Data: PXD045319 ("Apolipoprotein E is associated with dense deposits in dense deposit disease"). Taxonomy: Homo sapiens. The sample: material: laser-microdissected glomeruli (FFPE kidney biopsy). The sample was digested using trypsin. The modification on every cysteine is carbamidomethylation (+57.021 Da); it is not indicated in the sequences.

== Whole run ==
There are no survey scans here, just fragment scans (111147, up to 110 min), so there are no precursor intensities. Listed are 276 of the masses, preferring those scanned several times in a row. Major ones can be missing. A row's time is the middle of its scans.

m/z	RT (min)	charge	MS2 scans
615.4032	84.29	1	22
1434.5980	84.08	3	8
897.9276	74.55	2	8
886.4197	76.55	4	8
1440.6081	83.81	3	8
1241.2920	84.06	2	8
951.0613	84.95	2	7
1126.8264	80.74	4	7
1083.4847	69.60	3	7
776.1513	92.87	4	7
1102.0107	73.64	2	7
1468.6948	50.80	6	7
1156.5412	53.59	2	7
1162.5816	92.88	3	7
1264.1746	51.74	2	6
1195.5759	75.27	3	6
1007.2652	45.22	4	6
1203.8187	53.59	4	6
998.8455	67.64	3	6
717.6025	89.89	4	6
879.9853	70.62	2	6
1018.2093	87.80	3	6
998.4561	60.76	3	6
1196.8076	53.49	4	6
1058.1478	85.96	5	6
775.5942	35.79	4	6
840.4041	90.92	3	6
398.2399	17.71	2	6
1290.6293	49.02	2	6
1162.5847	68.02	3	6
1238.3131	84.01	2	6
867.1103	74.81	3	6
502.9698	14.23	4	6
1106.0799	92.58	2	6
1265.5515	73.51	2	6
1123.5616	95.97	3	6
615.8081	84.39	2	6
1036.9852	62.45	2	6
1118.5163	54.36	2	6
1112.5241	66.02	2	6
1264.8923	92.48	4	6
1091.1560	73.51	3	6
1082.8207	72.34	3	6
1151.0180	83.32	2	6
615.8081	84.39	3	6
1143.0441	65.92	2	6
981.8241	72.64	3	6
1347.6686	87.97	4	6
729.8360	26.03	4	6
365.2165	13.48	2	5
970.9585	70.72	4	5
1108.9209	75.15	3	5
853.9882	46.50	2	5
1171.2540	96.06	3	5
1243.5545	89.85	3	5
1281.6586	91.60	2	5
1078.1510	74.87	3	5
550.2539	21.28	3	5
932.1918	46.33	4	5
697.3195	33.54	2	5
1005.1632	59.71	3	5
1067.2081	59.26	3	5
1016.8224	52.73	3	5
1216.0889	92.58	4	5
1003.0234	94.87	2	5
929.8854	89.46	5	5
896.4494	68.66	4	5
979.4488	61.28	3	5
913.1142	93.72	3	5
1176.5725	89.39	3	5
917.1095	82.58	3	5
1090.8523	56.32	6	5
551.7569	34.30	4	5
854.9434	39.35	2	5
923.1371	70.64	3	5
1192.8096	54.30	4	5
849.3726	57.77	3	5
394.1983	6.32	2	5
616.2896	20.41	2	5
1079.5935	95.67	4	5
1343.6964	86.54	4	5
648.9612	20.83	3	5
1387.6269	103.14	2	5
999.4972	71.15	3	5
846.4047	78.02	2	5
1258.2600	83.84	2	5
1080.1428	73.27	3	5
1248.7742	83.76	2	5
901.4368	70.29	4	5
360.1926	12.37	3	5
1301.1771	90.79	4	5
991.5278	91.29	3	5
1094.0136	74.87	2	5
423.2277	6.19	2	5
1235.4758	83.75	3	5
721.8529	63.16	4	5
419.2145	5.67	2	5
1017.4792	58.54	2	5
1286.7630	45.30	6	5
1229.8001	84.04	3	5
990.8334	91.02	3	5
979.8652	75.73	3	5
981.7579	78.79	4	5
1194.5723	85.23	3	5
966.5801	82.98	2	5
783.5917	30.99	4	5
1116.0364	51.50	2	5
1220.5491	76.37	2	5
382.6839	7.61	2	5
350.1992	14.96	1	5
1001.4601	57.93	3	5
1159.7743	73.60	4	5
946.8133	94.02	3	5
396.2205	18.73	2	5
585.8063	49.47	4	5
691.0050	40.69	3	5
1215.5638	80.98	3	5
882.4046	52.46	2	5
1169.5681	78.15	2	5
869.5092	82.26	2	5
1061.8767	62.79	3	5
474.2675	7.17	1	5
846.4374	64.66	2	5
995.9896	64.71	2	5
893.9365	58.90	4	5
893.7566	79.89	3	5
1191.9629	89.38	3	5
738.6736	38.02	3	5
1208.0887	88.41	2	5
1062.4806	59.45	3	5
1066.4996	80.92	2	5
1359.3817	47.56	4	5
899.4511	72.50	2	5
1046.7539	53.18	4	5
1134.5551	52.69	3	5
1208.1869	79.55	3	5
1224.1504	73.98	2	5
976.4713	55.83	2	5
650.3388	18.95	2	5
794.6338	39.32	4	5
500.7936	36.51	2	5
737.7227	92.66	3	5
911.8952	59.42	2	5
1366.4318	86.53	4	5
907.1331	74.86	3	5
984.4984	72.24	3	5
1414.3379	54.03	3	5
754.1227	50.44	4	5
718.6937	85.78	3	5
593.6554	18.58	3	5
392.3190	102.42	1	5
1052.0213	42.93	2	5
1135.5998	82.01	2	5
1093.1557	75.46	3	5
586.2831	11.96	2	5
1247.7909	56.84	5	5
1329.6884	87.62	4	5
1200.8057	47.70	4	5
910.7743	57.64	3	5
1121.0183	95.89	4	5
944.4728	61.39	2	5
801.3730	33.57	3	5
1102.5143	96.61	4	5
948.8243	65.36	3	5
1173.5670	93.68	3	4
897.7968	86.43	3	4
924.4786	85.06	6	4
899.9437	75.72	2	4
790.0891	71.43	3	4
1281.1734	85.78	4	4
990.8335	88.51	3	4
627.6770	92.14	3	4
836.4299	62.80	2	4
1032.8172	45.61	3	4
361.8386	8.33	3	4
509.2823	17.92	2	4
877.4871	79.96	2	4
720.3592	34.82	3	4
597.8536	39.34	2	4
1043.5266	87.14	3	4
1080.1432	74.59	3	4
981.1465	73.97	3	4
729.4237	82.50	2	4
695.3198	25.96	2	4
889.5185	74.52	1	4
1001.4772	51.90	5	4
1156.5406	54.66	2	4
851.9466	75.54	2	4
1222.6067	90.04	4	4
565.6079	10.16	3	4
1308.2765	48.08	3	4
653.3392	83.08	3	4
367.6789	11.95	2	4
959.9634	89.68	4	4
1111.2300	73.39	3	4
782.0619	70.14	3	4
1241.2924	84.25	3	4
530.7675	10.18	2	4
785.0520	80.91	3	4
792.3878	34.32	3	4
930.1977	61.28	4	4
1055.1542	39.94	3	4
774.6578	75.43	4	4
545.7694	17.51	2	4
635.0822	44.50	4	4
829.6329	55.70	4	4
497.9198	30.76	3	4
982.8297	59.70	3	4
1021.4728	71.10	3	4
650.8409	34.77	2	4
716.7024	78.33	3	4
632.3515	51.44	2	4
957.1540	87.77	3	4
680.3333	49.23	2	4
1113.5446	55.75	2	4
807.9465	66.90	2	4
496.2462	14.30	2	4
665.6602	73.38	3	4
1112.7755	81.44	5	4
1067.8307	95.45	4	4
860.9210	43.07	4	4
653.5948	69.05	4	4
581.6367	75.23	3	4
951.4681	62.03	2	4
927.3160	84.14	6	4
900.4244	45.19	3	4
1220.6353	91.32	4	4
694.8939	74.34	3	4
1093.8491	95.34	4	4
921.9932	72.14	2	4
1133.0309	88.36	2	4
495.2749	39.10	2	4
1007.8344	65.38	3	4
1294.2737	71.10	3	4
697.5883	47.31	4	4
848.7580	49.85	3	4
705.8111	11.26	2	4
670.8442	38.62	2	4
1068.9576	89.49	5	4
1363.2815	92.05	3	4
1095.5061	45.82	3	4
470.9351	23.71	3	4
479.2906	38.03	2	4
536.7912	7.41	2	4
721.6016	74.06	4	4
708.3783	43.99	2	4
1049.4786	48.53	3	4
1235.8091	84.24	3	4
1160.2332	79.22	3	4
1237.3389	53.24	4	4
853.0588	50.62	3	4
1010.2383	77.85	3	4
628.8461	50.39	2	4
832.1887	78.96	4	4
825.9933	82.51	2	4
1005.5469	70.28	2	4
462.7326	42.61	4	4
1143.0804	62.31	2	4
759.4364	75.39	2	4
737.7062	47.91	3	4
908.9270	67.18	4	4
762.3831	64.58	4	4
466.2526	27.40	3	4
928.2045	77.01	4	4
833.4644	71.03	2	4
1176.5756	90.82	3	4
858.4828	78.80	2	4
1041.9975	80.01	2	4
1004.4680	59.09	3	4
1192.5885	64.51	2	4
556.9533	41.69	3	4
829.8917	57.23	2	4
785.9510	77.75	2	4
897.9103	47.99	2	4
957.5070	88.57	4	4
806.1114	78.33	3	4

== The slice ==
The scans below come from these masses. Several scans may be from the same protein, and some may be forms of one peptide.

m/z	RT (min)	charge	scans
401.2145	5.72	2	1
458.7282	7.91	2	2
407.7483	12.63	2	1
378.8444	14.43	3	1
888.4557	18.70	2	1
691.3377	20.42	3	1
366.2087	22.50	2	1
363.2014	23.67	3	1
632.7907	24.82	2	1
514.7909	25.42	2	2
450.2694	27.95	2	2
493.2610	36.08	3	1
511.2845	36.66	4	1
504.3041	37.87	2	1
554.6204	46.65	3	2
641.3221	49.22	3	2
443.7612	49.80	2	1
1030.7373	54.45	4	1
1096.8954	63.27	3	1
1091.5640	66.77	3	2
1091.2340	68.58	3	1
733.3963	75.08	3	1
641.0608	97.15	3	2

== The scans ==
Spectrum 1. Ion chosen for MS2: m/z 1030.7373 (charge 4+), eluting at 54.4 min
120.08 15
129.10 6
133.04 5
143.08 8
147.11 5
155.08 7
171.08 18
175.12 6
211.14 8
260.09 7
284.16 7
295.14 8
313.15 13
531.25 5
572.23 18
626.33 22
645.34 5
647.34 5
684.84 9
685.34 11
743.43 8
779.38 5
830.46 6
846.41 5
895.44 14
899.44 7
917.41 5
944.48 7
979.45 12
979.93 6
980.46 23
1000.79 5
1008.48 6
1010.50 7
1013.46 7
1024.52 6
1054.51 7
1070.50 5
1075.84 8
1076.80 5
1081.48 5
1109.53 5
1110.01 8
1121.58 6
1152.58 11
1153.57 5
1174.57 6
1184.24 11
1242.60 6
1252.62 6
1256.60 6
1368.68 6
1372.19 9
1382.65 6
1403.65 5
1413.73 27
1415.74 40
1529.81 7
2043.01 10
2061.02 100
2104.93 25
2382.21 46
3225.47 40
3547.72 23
Assignment: SGDPSQPLLPQHSSLETQLFCEQGDGGTEGHSPSGILEK (fairly high)
Peaks accounted for: immonium F at 120.08 | y1-18 at 129.10 | immonium C(cam) at 133.04 | y1 at 147.11 | b3 at 260.09 | PSQ-18 internal at 295.14 | PSQ internal at 313.15 | b6 at 572.23 | y14^2 at 684.84 | y7 at 743.43 | y8 at 830.46 | b9 at 895.44 | y19^2 at 979.45 | y28^3 at 1000.79 | y30^3 at 1075.84 | y21^2 at 1109.53 | y11 at 1153.57 | y14 at 1368.68 | y20 at 2104.93 | y30 at 3225.47

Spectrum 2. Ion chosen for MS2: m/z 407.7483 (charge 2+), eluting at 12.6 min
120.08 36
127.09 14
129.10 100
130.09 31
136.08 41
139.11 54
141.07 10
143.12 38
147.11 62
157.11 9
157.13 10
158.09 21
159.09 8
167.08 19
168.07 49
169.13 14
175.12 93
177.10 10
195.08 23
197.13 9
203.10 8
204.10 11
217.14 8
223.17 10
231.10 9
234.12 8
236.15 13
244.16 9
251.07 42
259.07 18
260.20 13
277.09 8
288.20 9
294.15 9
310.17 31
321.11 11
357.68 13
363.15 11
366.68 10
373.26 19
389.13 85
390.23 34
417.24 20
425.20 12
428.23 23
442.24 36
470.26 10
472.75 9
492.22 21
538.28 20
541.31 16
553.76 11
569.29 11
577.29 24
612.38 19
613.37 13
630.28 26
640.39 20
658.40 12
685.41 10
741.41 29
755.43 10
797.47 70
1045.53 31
Assignment: unknown

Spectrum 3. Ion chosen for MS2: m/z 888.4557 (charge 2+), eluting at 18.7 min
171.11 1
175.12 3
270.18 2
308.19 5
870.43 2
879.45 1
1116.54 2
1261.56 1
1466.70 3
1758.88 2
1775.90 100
Assignment: VAVVQYSGTGQQ(deam)RPER (low); or VAVVQYSGTGQ(deam)QRPER (low)
Peaks accounted for, assuming the first: b2 at 171.11 | y1 at 175.12 | b3 at 270.18 | parent-18^2 at 879.45 | y10 at 1116.54 | parent at 1775.90

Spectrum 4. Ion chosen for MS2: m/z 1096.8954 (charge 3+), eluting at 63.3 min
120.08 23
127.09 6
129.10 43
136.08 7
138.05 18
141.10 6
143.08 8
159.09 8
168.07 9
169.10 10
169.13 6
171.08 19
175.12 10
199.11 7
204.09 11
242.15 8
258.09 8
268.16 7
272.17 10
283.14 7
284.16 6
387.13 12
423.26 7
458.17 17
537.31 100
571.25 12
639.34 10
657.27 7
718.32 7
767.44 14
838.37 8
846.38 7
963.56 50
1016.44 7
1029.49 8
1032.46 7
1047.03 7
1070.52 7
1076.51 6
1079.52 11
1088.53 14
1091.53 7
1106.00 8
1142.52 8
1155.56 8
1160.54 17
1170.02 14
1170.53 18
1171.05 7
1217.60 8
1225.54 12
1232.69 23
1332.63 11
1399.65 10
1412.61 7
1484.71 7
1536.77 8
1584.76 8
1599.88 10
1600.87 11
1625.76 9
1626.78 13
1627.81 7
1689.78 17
Assignment: KPAAGLSAAPVPTAPAAGAPLM(ox)DFGN(deam)DFVPPAPR (medium); or KPAAGLSAAPVPTAPAAGAP(ox)LMDFGN(deam)DFVPPAPR (very low)
Peaks accounted for, assuming the first: immonium F at 120.08 | y1 at 175.12 | AGL internal at 242.15 | APV internal at 268.16 | y2 at 272.17 | y5 at 537.31 | b9 at 767.44 | b11 at 963.56 | y10 at 1070.52 | y11 at 1217.60 | b14 at 1232.69 | y12 at 1332.63 | b19 at 1599.88 | b19+i at 1600.87 | y15 at 1689.78

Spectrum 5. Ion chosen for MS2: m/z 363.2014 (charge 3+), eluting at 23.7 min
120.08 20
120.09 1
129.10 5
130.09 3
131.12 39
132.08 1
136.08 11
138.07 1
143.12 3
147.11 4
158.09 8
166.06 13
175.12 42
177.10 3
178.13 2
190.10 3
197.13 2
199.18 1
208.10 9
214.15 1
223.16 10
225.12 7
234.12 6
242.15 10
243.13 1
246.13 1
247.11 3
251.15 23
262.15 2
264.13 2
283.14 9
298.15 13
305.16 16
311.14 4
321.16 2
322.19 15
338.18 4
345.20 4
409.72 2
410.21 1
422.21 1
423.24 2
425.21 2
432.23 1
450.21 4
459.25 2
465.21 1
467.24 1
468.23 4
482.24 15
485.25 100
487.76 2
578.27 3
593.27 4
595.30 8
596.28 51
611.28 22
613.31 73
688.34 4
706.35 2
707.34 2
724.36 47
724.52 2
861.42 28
Assignment: IIHLEGSYR (high)
Peaks accounted for: immonium Y at 136.08 | y1-17 at 158.09 | y1 at 175.12 | a2 at 199.18 | y2-17 at 321.16 | y2 at 338.18 | y7-18^2 at 422.21 | y3 at 425.21 | y4-17 at 465.21 | y4 at 482.24 | y8^2 at 487.76 | y5-18 at 593.27 | y5 at 611.28 | y6-18 at 706.35 | y6-17 at 707.34 | y6 at 724.36 | y7 at 861.42

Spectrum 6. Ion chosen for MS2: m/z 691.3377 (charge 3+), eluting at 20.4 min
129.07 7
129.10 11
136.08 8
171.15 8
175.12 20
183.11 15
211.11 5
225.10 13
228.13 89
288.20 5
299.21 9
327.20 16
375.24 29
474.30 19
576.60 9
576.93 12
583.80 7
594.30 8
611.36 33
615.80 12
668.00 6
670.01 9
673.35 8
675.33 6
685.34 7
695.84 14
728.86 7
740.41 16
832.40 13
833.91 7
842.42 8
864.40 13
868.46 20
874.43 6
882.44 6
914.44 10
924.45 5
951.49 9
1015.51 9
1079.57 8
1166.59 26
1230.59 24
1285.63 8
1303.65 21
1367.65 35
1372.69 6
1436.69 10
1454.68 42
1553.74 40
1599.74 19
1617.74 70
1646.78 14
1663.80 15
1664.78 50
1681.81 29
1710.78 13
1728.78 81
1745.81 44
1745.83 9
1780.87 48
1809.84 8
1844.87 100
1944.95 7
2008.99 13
Assignment: AGVVQYSHSQM(ox)QEHVSLR (high)
Peaks accounted for: b2 at 129.07 | immonium Y at 136.08 | y1 at 175.12 | SH internal at 225.10 | b3 at 228.13 | y2 at 288.20 | a4 at 299.21 | b4 at 327.20 | y3 at 375.24 | y4 at 474.30 | y10-64^2 at 583.80 | y5 at 611.36 | y10^2 at 615.80 | parent-64^3 at 670.01 | parent-18^3 at 685.34 | y6 at 740.41 | b8 at 842.42 | y14-18^2 at 864.40 | y7 at 868.46 | y8 at 1015.51 | y10-64 at 1166.59 | y10 at 1230.59 | y11-64 at 1303.65 | y11 at 1367.65 | y12 at 1454.68 | y13-64 at 1553.74 | y13-18 at 1599.74 | y13 at 1617.74 | y14-64 at 1681.81 | y14-17 at 1728.78 | y14 at 1745.81 | y15-64 at 1780.87 | y15 at 1844.87

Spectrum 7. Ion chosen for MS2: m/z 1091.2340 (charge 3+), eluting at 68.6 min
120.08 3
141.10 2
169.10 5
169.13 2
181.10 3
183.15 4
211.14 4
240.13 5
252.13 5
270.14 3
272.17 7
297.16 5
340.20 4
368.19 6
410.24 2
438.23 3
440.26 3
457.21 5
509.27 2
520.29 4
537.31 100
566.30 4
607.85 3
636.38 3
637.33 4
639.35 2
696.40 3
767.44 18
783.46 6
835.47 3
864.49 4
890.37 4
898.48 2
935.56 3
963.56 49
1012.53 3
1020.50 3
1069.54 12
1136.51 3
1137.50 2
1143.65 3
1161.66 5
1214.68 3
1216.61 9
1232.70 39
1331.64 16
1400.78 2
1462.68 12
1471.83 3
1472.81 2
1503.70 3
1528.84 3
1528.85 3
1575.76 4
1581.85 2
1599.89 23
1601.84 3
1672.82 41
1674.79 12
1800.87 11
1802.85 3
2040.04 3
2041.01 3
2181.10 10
Assignment: KPAAGLSAAPVPTAPAAGAPLMDFGNDFVPPAPR (high)
Peaks accounted for: immonium F at 120.08 | PA-28 internal at 141.10 | PA internal at 169.10 | PL-28 internal at 183.15 | PL internal at 211.14 | PAA internal at 240.13 | y2 at 272.17 | PAAG internal at 297.16 | b8-17^2 at 340.20 | PAAGA internal at 368.19 | PAAGL internal at 410.24 | PTAPA internal at 438.23 | y4 at 440.26 | PLMD internal at 457.21 | PTAPAA internal at 509.27 | y5-17 at 520.29 | y5 at 537.31 | b14-18^2 at 607.85 | y6 at 636.38 | b8 at 696.40 | b9 at 767.44 | y7 at 783.46 | b10 at 864.49 | y8 at 898.48 | b11 at 963.56 | y9 at 1012.53 | y20^2 at 1020.50 | y10 at 1069.54 | b13-18 at 1143.65 | b13 at 1161.66 | b14-18 at 1214.68 | y11 at 1216.61 | b14 at 1232.70 | y12 at 1331.64 | b16 at 1400.78 | y13 at 1462.68 | b17 at 1471.83 | b18 at 1528.85 | y14 at 1575.76 | b19 at 1599.89 | y15 at 1672.82 | y17 at 1800.87

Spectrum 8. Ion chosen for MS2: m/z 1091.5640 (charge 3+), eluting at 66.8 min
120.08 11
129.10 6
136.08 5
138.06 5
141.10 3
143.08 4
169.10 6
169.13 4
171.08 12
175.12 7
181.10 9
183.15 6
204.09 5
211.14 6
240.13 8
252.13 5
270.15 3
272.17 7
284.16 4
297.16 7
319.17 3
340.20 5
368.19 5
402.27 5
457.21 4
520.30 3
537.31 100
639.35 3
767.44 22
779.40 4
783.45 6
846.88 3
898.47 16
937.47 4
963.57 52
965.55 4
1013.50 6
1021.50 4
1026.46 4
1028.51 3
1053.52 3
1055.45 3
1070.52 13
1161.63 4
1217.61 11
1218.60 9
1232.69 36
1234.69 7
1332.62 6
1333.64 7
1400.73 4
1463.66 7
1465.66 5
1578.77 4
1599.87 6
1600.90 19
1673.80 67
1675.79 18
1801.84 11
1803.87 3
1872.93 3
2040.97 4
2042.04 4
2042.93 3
Compared with scan 7, the neutral mass is about 0.99 Da heavier. Shared peaks include scan 7's b9, b11, b14, b19, y2, y5, y7 and y8. Moved by the same mass: scan 7's y9 to 1013.50, y10 to 1070.52, y11 to 1217.61, y12 to 1332.62, y13 to 1463.66.
Assignment: KPAAGLSAAPVPTAPAAGAPLMDFGN(deam)DFVPPAPR (fairly high)
Peaks accounted for: immonium F at 120.08 | PA-28 internal at 141.10 | AA internal at 143.08 | PA internal at 169.10 | y1 at 175.12 | PL-28 internal at 183.15 | PL internal at 211.14 | PAA internal at 240.13 | PTA-18 internal at 252.13 | PTA internal at 270.15 | y2 at 272.17 | PAAG internal at 297.16 | b8-17^2 at 340.20 | PAAGA internal at 368.19 | PLMD internal at 457.21 | y5-17 at 520.30 | y5 at 537.31 | b9 at 767.44 | y7 at 783.45 | y8 at 898.47 | b11 at 963.57 | y9 at 1013.50 | y10-17 at 1053.52 | y10 at 1070.52 | y11 at 1217.61 | b14 at 1232.69 | y12 at 1332.62 | y13 at 1463.66 | b19 at 1599.87 | y15 at 1673.80 | y17 at 1801.84 | y20 at 2040.97

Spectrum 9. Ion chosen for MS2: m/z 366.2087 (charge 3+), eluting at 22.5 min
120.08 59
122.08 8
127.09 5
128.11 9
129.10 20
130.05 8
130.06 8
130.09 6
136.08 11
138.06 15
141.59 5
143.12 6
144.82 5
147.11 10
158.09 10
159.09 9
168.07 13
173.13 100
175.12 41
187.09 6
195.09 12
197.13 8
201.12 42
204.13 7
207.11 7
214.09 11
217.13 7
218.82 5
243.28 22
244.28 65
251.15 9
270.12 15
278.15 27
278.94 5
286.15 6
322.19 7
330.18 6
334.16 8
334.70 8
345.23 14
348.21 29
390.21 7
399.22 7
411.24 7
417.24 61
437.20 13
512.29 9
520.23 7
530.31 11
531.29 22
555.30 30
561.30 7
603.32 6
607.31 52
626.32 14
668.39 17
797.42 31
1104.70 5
Assignment: VTVEIHGVSR (high)
Peaks accounted for: y1-17 at 158.09 | a2 at 173.13 | y1 at 175.12 | b2 at 201.12 | y5^2 at 278.15 | y6^2 at 334.70 | y7-18^2 at 390.21 | y7^2 at 399.22 | y5 at 555.30 | y6 at 668.39 | y7 at 797.42

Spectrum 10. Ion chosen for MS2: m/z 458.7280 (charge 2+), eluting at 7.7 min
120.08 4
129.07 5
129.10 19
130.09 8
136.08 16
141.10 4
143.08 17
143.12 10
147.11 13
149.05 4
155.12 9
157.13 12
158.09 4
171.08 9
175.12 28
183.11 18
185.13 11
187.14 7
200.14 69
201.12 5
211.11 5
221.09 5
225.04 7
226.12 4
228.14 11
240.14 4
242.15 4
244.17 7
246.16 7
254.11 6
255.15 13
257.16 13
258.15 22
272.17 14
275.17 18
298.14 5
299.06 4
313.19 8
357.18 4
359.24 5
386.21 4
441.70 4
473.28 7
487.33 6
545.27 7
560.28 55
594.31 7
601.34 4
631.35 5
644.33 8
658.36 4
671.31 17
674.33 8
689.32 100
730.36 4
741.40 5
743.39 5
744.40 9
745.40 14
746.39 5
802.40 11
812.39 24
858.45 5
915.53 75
Assignment: EQ(deam)GQNLAR (low)
Peaks accounted for: y1-17 at 158.09 | y1 at 175.12 | y2 at 246.16 | y3 at 359.24 | y4 at 473.28 | y5 at 601.34 | y6 at 658.36

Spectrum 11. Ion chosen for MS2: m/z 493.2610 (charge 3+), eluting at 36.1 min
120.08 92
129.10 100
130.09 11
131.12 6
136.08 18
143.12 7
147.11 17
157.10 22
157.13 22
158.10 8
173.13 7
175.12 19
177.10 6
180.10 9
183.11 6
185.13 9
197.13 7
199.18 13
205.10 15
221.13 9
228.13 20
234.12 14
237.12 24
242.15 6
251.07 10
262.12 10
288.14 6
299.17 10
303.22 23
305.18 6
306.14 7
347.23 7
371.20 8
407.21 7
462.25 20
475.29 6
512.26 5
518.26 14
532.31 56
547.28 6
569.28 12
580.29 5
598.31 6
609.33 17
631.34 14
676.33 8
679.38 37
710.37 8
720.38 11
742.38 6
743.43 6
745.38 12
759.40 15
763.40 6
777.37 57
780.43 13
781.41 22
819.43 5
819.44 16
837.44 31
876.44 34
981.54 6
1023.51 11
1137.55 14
Assignment: GVAINFVTEEDKR (high)
Peaks accounted for: immonium F at 120.08 | a2 at 129.10 | b2 at 157.10 | AI-28 internal at 157.13 | y1 at 175.12 | AI internal at 185.13 | b3 at 228.13 | NF-28 internal at 234.12 | NF internal at 262.12 | AIN internal at 299.17 | y2 at 303.22 | y8^2 at 512.26 | y4 at 547.28 | y9^2 at 569.28 | y5 at 676.33 | y6 at 777.37 | y7 at 876.44 | y8 at 1023.51 | y9 at 1137.55

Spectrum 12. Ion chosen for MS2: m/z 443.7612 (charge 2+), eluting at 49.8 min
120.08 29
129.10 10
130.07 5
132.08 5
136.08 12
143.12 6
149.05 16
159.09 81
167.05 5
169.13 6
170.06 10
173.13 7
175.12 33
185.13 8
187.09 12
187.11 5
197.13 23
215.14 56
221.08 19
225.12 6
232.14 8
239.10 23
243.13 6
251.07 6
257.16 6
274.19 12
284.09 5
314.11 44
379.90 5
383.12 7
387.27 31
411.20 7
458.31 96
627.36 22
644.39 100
Assignment: ELWALVR (high)
Peaks accounted for: immonium W at 159.09 | y1 at 175.12 | AL internal at 185.13 | a2 at 215.14 | b2-18 at 225.12 | b2 at 243.13 | y2-17 at 257.16 | y2 at 274.19 | y3 at 387.27 | b3-18 at 411.20 | y4 at 458.31 | y5-17 at 627.36 | y5 at 644.39

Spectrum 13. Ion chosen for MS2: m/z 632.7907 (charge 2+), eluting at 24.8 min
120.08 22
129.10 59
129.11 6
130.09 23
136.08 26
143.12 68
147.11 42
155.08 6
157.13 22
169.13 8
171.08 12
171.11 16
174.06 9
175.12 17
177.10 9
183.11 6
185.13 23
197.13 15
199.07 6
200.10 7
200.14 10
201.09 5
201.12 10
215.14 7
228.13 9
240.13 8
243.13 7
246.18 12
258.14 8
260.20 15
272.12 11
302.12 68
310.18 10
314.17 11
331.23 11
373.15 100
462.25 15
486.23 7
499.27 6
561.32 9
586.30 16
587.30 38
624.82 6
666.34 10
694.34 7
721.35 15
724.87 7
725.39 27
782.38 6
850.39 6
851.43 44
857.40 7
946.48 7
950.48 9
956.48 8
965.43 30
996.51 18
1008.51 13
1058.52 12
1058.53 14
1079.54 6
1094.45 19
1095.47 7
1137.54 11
Assignment: GLEDECVTDVK (high)
Peaks accounted for: y1-18 at 129.10 | y1-17 at 130.09 | a2 at 143.12 | y1 at 147.11 | b2 at 171.11 | y2 at 246.18 | y4 at 462.25 | y5 at 561.32 | y6 at 721.35 | y7 at 850.39 | y8 at 965.43 | y9 at 1094.45

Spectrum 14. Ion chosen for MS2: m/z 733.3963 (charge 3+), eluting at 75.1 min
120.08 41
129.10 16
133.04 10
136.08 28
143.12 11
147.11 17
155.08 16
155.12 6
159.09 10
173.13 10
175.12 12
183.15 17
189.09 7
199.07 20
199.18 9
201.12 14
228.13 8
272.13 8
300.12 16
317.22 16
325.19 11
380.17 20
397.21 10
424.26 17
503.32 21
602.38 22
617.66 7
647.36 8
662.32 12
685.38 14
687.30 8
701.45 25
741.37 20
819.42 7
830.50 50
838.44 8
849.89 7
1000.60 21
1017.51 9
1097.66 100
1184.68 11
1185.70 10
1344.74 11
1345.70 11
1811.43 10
Assignment: DTTPLNVLCSPGIQ(deam)VVSVGIK (high)
Peaks accounted for: y1-18 at 129.10 | immonium C(cam) at 133.04 | y1 at 147.11 | PG internal at 155.08 | a2 at 189.09 | b2-18 at 199.07 | LN internal at 228.13 | b3-18 at 300.12 | y3 at 317.22 | PLN internal at 325.19 | PGIQ(deam) internal at 397.21 | PLNV internal at 424.26 | y5 at 503.32 | y6 at 602.38 | y7 at 701.45 | b7 at 741.37 | y8 at 830.50 | y10 at 1000.60 | y11 at 1097.66 | y12 at 1184.68 | y13 at 1344.74

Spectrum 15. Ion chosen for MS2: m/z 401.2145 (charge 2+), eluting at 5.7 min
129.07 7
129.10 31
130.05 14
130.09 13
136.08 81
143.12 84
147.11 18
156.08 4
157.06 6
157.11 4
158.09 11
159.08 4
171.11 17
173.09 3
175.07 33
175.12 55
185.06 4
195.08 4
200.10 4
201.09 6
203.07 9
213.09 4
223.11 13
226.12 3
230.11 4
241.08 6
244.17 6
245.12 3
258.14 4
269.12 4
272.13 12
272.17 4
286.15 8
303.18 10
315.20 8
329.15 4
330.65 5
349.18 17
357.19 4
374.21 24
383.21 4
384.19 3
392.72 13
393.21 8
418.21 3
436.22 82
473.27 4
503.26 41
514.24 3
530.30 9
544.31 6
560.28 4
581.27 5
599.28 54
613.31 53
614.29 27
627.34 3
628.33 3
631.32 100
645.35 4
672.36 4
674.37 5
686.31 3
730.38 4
Assignment: AVQEAQR (high)
Peaks accounted for: a2 at 143.12 | y1-18 at 157.11 | y1-17 at 158.09 | b2 at 171.11 | EA-28 internal at 173.09 | y1 at 175.12 | AQ internal at 200.10 | EA internal at 201.09 | y2-17 at 286.15 | y2 at 303.18 | QEA internal at 329.15 | y3-17 at 357.19 | y3 at 374.21 | y4 at 503.26 | y5-18 at 613.31 | y5-17 at 614.29 | y5 at 631.32 | y6 at 730.38

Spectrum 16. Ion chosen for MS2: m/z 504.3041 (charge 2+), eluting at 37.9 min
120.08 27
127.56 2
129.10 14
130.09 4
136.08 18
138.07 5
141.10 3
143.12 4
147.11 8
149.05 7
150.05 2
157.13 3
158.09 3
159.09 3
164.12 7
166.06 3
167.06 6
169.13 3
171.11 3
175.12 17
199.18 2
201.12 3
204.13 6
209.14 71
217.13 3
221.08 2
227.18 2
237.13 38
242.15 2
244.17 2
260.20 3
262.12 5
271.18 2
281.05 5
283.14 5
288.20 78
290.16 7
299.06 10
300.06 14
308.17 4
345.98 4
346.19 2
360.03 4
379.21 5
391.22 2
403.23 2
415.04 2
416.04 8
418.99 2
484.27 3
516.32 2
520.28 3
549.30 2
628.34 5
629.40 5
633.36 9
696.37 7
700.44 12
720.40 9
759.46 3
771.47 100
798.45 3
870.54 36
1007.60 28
Assignment: HVAALLDIR (high)
Peaks accounted for: VA-28 internal at 143.12 | y1-17 at 158.09 | VA internal at 171.11 | y1 at 175.12 | LL-28 internal at 199.18 | a2 at 209.14 | LL internal at 227.18 | b2 at 237.13 | VAA internal at 242.15 | y2-17 at 271.18 | y2 at 288.20 | b3-18 at 290.16 | b3 at 308.17 | b4 at 379.21 | y3 at 403.23 | y4 at 516.32 | y5 at 629.40 | y6 at 700.44 | b7 at 720.40 | y7 at 771.47 | y8 at 870.54 | parent at 1007.60

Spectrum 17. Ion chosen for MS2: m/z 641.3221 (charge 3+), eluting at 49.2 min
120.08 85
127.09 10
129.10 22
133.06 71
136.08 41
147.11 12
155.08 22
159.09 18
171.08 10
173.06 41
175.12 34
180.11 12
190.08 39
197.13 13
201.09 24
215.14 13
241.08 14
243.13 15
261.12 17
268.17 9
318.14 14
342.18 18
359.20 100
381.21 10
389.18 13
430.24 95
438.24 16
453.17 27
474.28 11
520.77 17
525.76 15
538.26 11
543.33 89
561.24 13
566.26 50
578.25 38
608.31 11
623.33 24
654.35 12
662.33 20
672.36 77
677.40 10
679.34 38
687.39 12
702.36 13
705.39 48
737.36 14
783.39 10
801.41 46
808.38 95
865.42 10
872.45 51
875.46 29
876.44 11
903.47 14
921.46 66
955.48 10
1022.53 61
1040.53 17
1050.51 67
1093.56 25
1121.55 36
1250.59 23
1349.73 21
Assignment: ADEHILELEAEELAPSR (high)
Peaks accounted for: y1 at 175.12 | y3^2 at 180.11 | EA internal at 201.09 | LE-28 internal at 215.14 | LE internal at 243.13 | y3-17 at 342.18 | y3 at 359.20 | y4 at 430.24 | b4 at 453.17 | b9^2 at 525.76 | a5 at 538.26 | y5 at 543.33 | b5 at 566.26 | y6-18 at 654.35 | y6 at 672.36 | b6 at 679.34 | y7-18 at 783.39 | y7 at 801.41 | b7 at 808.38 | b16-18^2 at 865.42 | y8 at 872.45 | b8 at 921.46 | b9 at 1050.51 | b10 at 1121.55 | b11 at 1250.59

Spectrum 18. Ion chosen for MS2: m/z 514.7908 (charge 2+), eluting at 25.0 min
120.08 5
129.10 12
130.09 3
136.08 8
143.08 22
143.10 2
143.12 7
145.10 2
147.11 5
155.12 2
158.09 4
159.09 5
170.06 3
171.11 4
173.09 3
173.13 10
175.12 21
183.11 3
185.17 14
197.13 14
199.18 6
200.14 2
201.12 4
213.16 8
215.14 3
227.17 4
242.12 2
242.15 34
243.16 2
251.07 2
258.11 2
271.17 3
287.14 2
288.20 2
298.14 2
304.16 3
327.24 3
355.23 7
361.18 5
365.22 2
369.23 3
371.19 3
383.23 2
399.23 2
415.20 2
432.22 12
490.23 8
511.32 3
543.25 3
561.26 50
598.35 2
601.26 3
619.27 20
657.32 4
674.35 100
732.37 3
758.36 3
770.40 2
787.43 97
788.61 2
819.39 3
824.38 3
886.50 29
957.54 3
Assignment: AAVLLEQER (high)
Peaks accounted for: b2 at 143.08 | AV-28 internal at 143.12 | y1-17 at 158.09 | AV internal at 171.11 | y1 at 175.12 | VL-28 internal at 185.17 | LL-28 internal at 199.18 | VL internal at 213.16 | LL internal at 227.17 | b3 at 242.15 | EQ internal at 258.11 | y2-17 at 287.14 | y2 at 304.16 | a4 at 327.24 | b4 at 355.23 | LEQ internal at 371.19 | y3-17 at 415.20 | y3 at 432.22 | y4-18 at 543.25 | y4 at 561.26 | y5-17 at 657.32 | y5 at 674.35 | y6-17 at 770.40 | y6 at 787.43 | y7 at 886.50 | y8 at 957.54

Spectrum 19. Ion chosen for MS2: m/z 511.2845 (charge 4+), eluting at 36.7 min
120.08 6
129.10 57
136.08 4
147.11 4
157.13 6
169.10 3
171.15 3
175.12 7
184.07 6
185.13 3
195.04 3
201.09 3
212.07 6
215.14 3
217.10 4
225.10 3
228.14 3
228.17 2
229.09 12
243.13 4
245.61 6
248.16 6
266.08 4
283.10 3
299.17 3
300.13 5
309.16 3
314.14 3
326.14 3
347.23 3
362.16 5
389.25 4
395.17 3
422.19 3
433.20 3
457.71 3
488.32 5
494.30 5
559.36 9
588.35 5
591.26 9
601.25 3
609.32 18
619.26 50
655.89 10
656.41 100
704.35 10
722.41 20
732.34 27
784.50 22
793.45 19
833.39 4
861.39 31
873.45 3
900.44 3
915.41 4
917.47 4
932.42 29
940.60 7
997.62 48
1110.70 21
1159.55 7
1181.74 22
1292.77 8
Assignment: HSHAGELEALGGVKPAVLTR (high)
Peaks accounted for: AL-28 internal at 157.13 | PA internal at 169.10 | y1 at 175.12 | AL internal at 185.13 | EA internal at 201.09 | LT internal at 215.14 | b4^2 at 217.10 | b2 at 225.10 | LGG internal at 228.14 | VK internal at 228.17 | EL internal at 243.13 | b5^2 at 245.61 | b3 at 362.16 | y3 at 389.25 | HAGE internal at 395.17 | b8-18^2 at 422.19 | b4 at 433.20 | b9-18^2 at 457.71 | y4 at 488.32 | y5 at 559.36 | a6 at 591.26 | b6-18 at 601.25 | b6 at 619.26 | y13^2 at 655.89 | y6 at 656.41 | a7 at 704.35 | b7 at 732.34 | y7 at 784.50 | a8 at 833.39 | b8 at 861.39 | b9 at 932.42 | y9 at 940.60 | y10 at 997.62 | y11 at 1110.70 | b12 at 1159.55 | y12 at 1181.74 | y13-18 at 1292.77

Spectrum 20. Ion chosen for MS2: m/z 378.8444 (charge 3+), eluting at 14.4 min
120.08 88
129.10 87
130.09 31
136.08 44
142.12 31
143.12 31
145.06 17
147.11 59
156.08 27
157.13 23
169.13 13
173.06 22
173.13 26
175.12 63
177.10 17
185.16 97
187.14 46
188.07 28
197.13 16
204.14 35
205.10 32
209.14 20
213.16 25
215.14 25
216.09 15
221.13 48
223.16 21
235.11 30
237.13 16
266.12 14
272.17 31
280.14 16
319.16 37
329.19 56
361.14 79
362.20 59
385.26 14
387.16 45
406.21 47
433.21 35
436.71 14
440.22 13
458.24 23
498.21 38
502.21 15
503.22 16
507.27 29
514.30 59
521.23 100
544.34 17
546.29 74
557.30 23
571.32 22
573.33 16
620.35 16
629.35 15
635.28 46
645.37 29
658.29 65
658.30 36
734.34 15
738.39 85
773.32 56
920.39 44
Assignment: LTFN(deam)HDGSSR (high)
Peaks accounted for: immonium F at 120.08 | y1 at 175.12 | a2 at 187.14 | b2-18 at 197.13 | b2 at 215.14 | b3 at 362.20 | y7^2 at 387.16 | y4 at 406.21 | y9-18^2 at 502.21 | y5-18 at 503.22 | y5 at 521.23 | y6 at 658.29 | y7 at 773.32 | y8 at 920.39

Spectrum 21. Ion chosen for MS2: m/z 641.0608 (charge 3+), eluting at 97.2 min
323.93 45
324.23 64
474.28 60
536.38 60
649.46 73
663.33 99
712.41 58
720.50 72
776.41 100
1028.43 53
Assignment: LAPLLLVLAQLINM(ox)NLR (low)
Peaks accounted for: PLL internal at 324.23 | PLLLVL internal at 649.46 | y5 at 663.33 | y6-64 at 712.41 | b7 at 720.50 | y6 at 776.41

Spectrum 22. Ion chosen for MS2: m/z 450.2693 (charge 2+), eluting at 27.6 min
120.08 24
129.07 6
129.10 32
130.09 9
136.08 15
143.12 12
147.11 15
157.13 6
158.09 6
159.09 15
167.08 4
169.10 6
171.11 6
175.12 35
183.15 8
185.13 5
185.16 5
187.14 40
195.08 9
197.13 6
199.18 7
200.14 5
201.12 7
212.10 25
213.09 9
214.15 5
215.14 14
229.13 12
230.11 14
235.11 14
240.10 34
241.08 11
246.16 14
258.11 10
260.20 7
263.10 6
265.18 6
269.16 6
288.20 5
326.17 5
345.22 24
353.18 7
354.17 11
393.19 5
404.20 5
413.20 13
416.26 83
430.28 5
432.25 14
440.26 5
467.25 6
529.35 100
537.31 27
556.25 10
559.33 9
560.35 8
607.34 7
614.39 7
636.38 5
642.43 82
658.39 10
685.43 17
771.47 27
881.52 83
Assignment: QEILAVAR (high)
Peaks accounted for: AV-28 internal at 143.12 | LA-28 internal at 157.13 | y1-17 at 158.09 | AV internal at 171.11 | y1 at 175.12 | LA internal at 185.13 | y2-17 at 229.13 | a2 at 230.11 | b2-18 at 240.10 | b2-17 at 241.08 | y2 at 246.16 | b2 at 258.11 | y5^2 at 265.18 | y3 at 345.22 | b3-18 at 353.18 | b3-17 at 354.17 | y4 at 416.26 | b4-17 at 467.25 | y5 at 529.35 | b6-18 at 636.38 | y6 at 642.43 | y7 at 771.47

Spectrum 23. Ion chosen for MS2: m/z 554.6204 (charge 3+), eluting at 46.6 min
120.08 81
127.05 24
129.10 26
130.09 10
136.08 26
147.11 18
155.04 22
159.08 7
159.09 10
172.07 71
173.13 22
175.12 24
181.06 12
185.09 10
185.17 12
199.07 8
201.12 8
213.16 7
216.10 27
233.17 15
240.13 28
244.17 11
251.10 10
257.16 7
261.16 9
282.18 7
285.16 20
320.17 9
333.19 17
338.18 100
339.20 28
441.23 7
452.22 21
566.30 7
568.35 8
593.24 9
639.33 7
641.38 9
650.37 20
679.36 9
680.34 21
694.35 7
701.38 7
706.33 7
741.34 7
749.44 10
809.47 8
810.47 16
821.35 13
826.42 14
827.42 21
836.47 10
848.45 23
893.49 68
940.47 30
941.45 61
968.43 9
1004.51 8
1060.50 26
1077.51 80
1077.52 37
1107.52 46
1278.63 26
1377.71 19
Assignment: GNLVSIHNFNINYR with an M+1 precursor (very low); or GNLVSIHNFNIN(deam)YR (very low); or GNLVSIHN(deam)FNINYR (very low)
Peaks accounted for, assuming the first: immonium F at 120.08 | immonium Y at 136.08 | b2-17 at 155.04 | b2 at 172.07 | y1 at 175.12 | a3 at 257.16 | b3 at 285.16 | y2-18 at 320.17 | y2 at 338.18 | y3 at 452.22 | y10^2 at 639.33 | y5 at 679.36 | y11-17^2 at 680.34 | y6 at 826.42 | y7 at 940.47 | y8-17 at 1060.50 | y8 at 1077.52

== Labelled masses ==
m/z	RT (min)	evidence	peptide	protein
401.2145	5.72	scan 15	AVQEAQR	COL6A1
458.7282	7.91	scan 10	EQ(deam)GQNLAR (uncertain)	RAP1B (or a close relative), if the peptide is right
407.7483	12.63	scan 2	no label	-
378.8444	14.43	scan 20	LTFN(deam)HDGSSR	TNKS1BP1
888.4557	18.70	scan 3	VAVVQYSGTGQQ(deam)RPER (only a guess)	COL6A1, if the peptide is right
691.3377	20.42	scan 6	AGVVQYSHSQM(ox)QEHVSLR	COL6A1
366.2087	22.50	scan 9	VTVEIHGVSR	PLCD1
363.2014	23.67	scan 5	IIHLEGSYR	CGNL1
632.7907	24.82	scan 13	GLEDECVTDVK	EXOC3L2
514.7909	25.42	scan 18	AAVLLEQER	SF3B2
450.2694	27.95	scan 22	QEILAVAR	EXOC3L2
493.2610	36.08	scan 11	GVAINFVTEEDKR	EIF4A2
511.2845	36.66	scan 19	HSHAGELEALGGVKPAVLTR	SLC4A1
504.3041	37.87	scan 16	HVAALLDIR	EXOC3L2
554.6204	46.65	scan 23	GNLVSIHNFNINYR with an M+1 precursor (only a guess)	PRG2, if the peptide is right
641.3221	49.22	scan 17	ADEHILELEAEELAPSR	EXOC3L2
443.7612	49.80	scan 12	ELWALVR	EXOC3L2
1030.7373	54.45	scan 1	SGDPSQPLLPQHSSLETQLFCEQGDGGTEGHSPSGILEK	SLC4A1
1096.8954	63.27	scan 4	KPAAGLSAAPVPTAPAAGAPLM(ox)DFGN(deam)DFVPPAPR (site uncertain)	RTN4
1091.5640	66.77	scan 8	KPAAGLSAAPVPTAPAAGAPLMDFGN(deam)DFVPPAPR	RTN4
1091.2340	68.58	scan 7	KPAAGLSAAPVPTAPAAGAPLMDFGNDFVPPAPR	RTN4
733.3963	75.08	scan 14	DTTPLNVLCSPGIQ(deam)VVSVGIK	COL6A1
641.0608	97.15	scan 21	LAPLLLVLAQLINM(ox)NLR (uncertain)	UGGT1, if the peptide is right

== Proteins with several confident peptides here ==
- Scans 1 and 19: 2 peptides of Band 3 anion transport protein (SLC4A1, P02730). These scans cover residues 161-219 of its 911 residues.
- Scans 6, 14 and 15: 3 peptides of Collagen alpha-1(VI) chain (COL6A1, P12109). These scans cover residues 660-677, 737-757 and 958-964 of its 1028 residues. Scan 3 may belong here too.
- Scans 12, 13, 16, 17 and 22: 5 peptides of Exocyst complex component 3-like protein 2 (EXOC3L2, Q2M3D2). These scans cover residues 190-206, 237-243, 413-423, 710-718 and 727-734 of its 802 residues.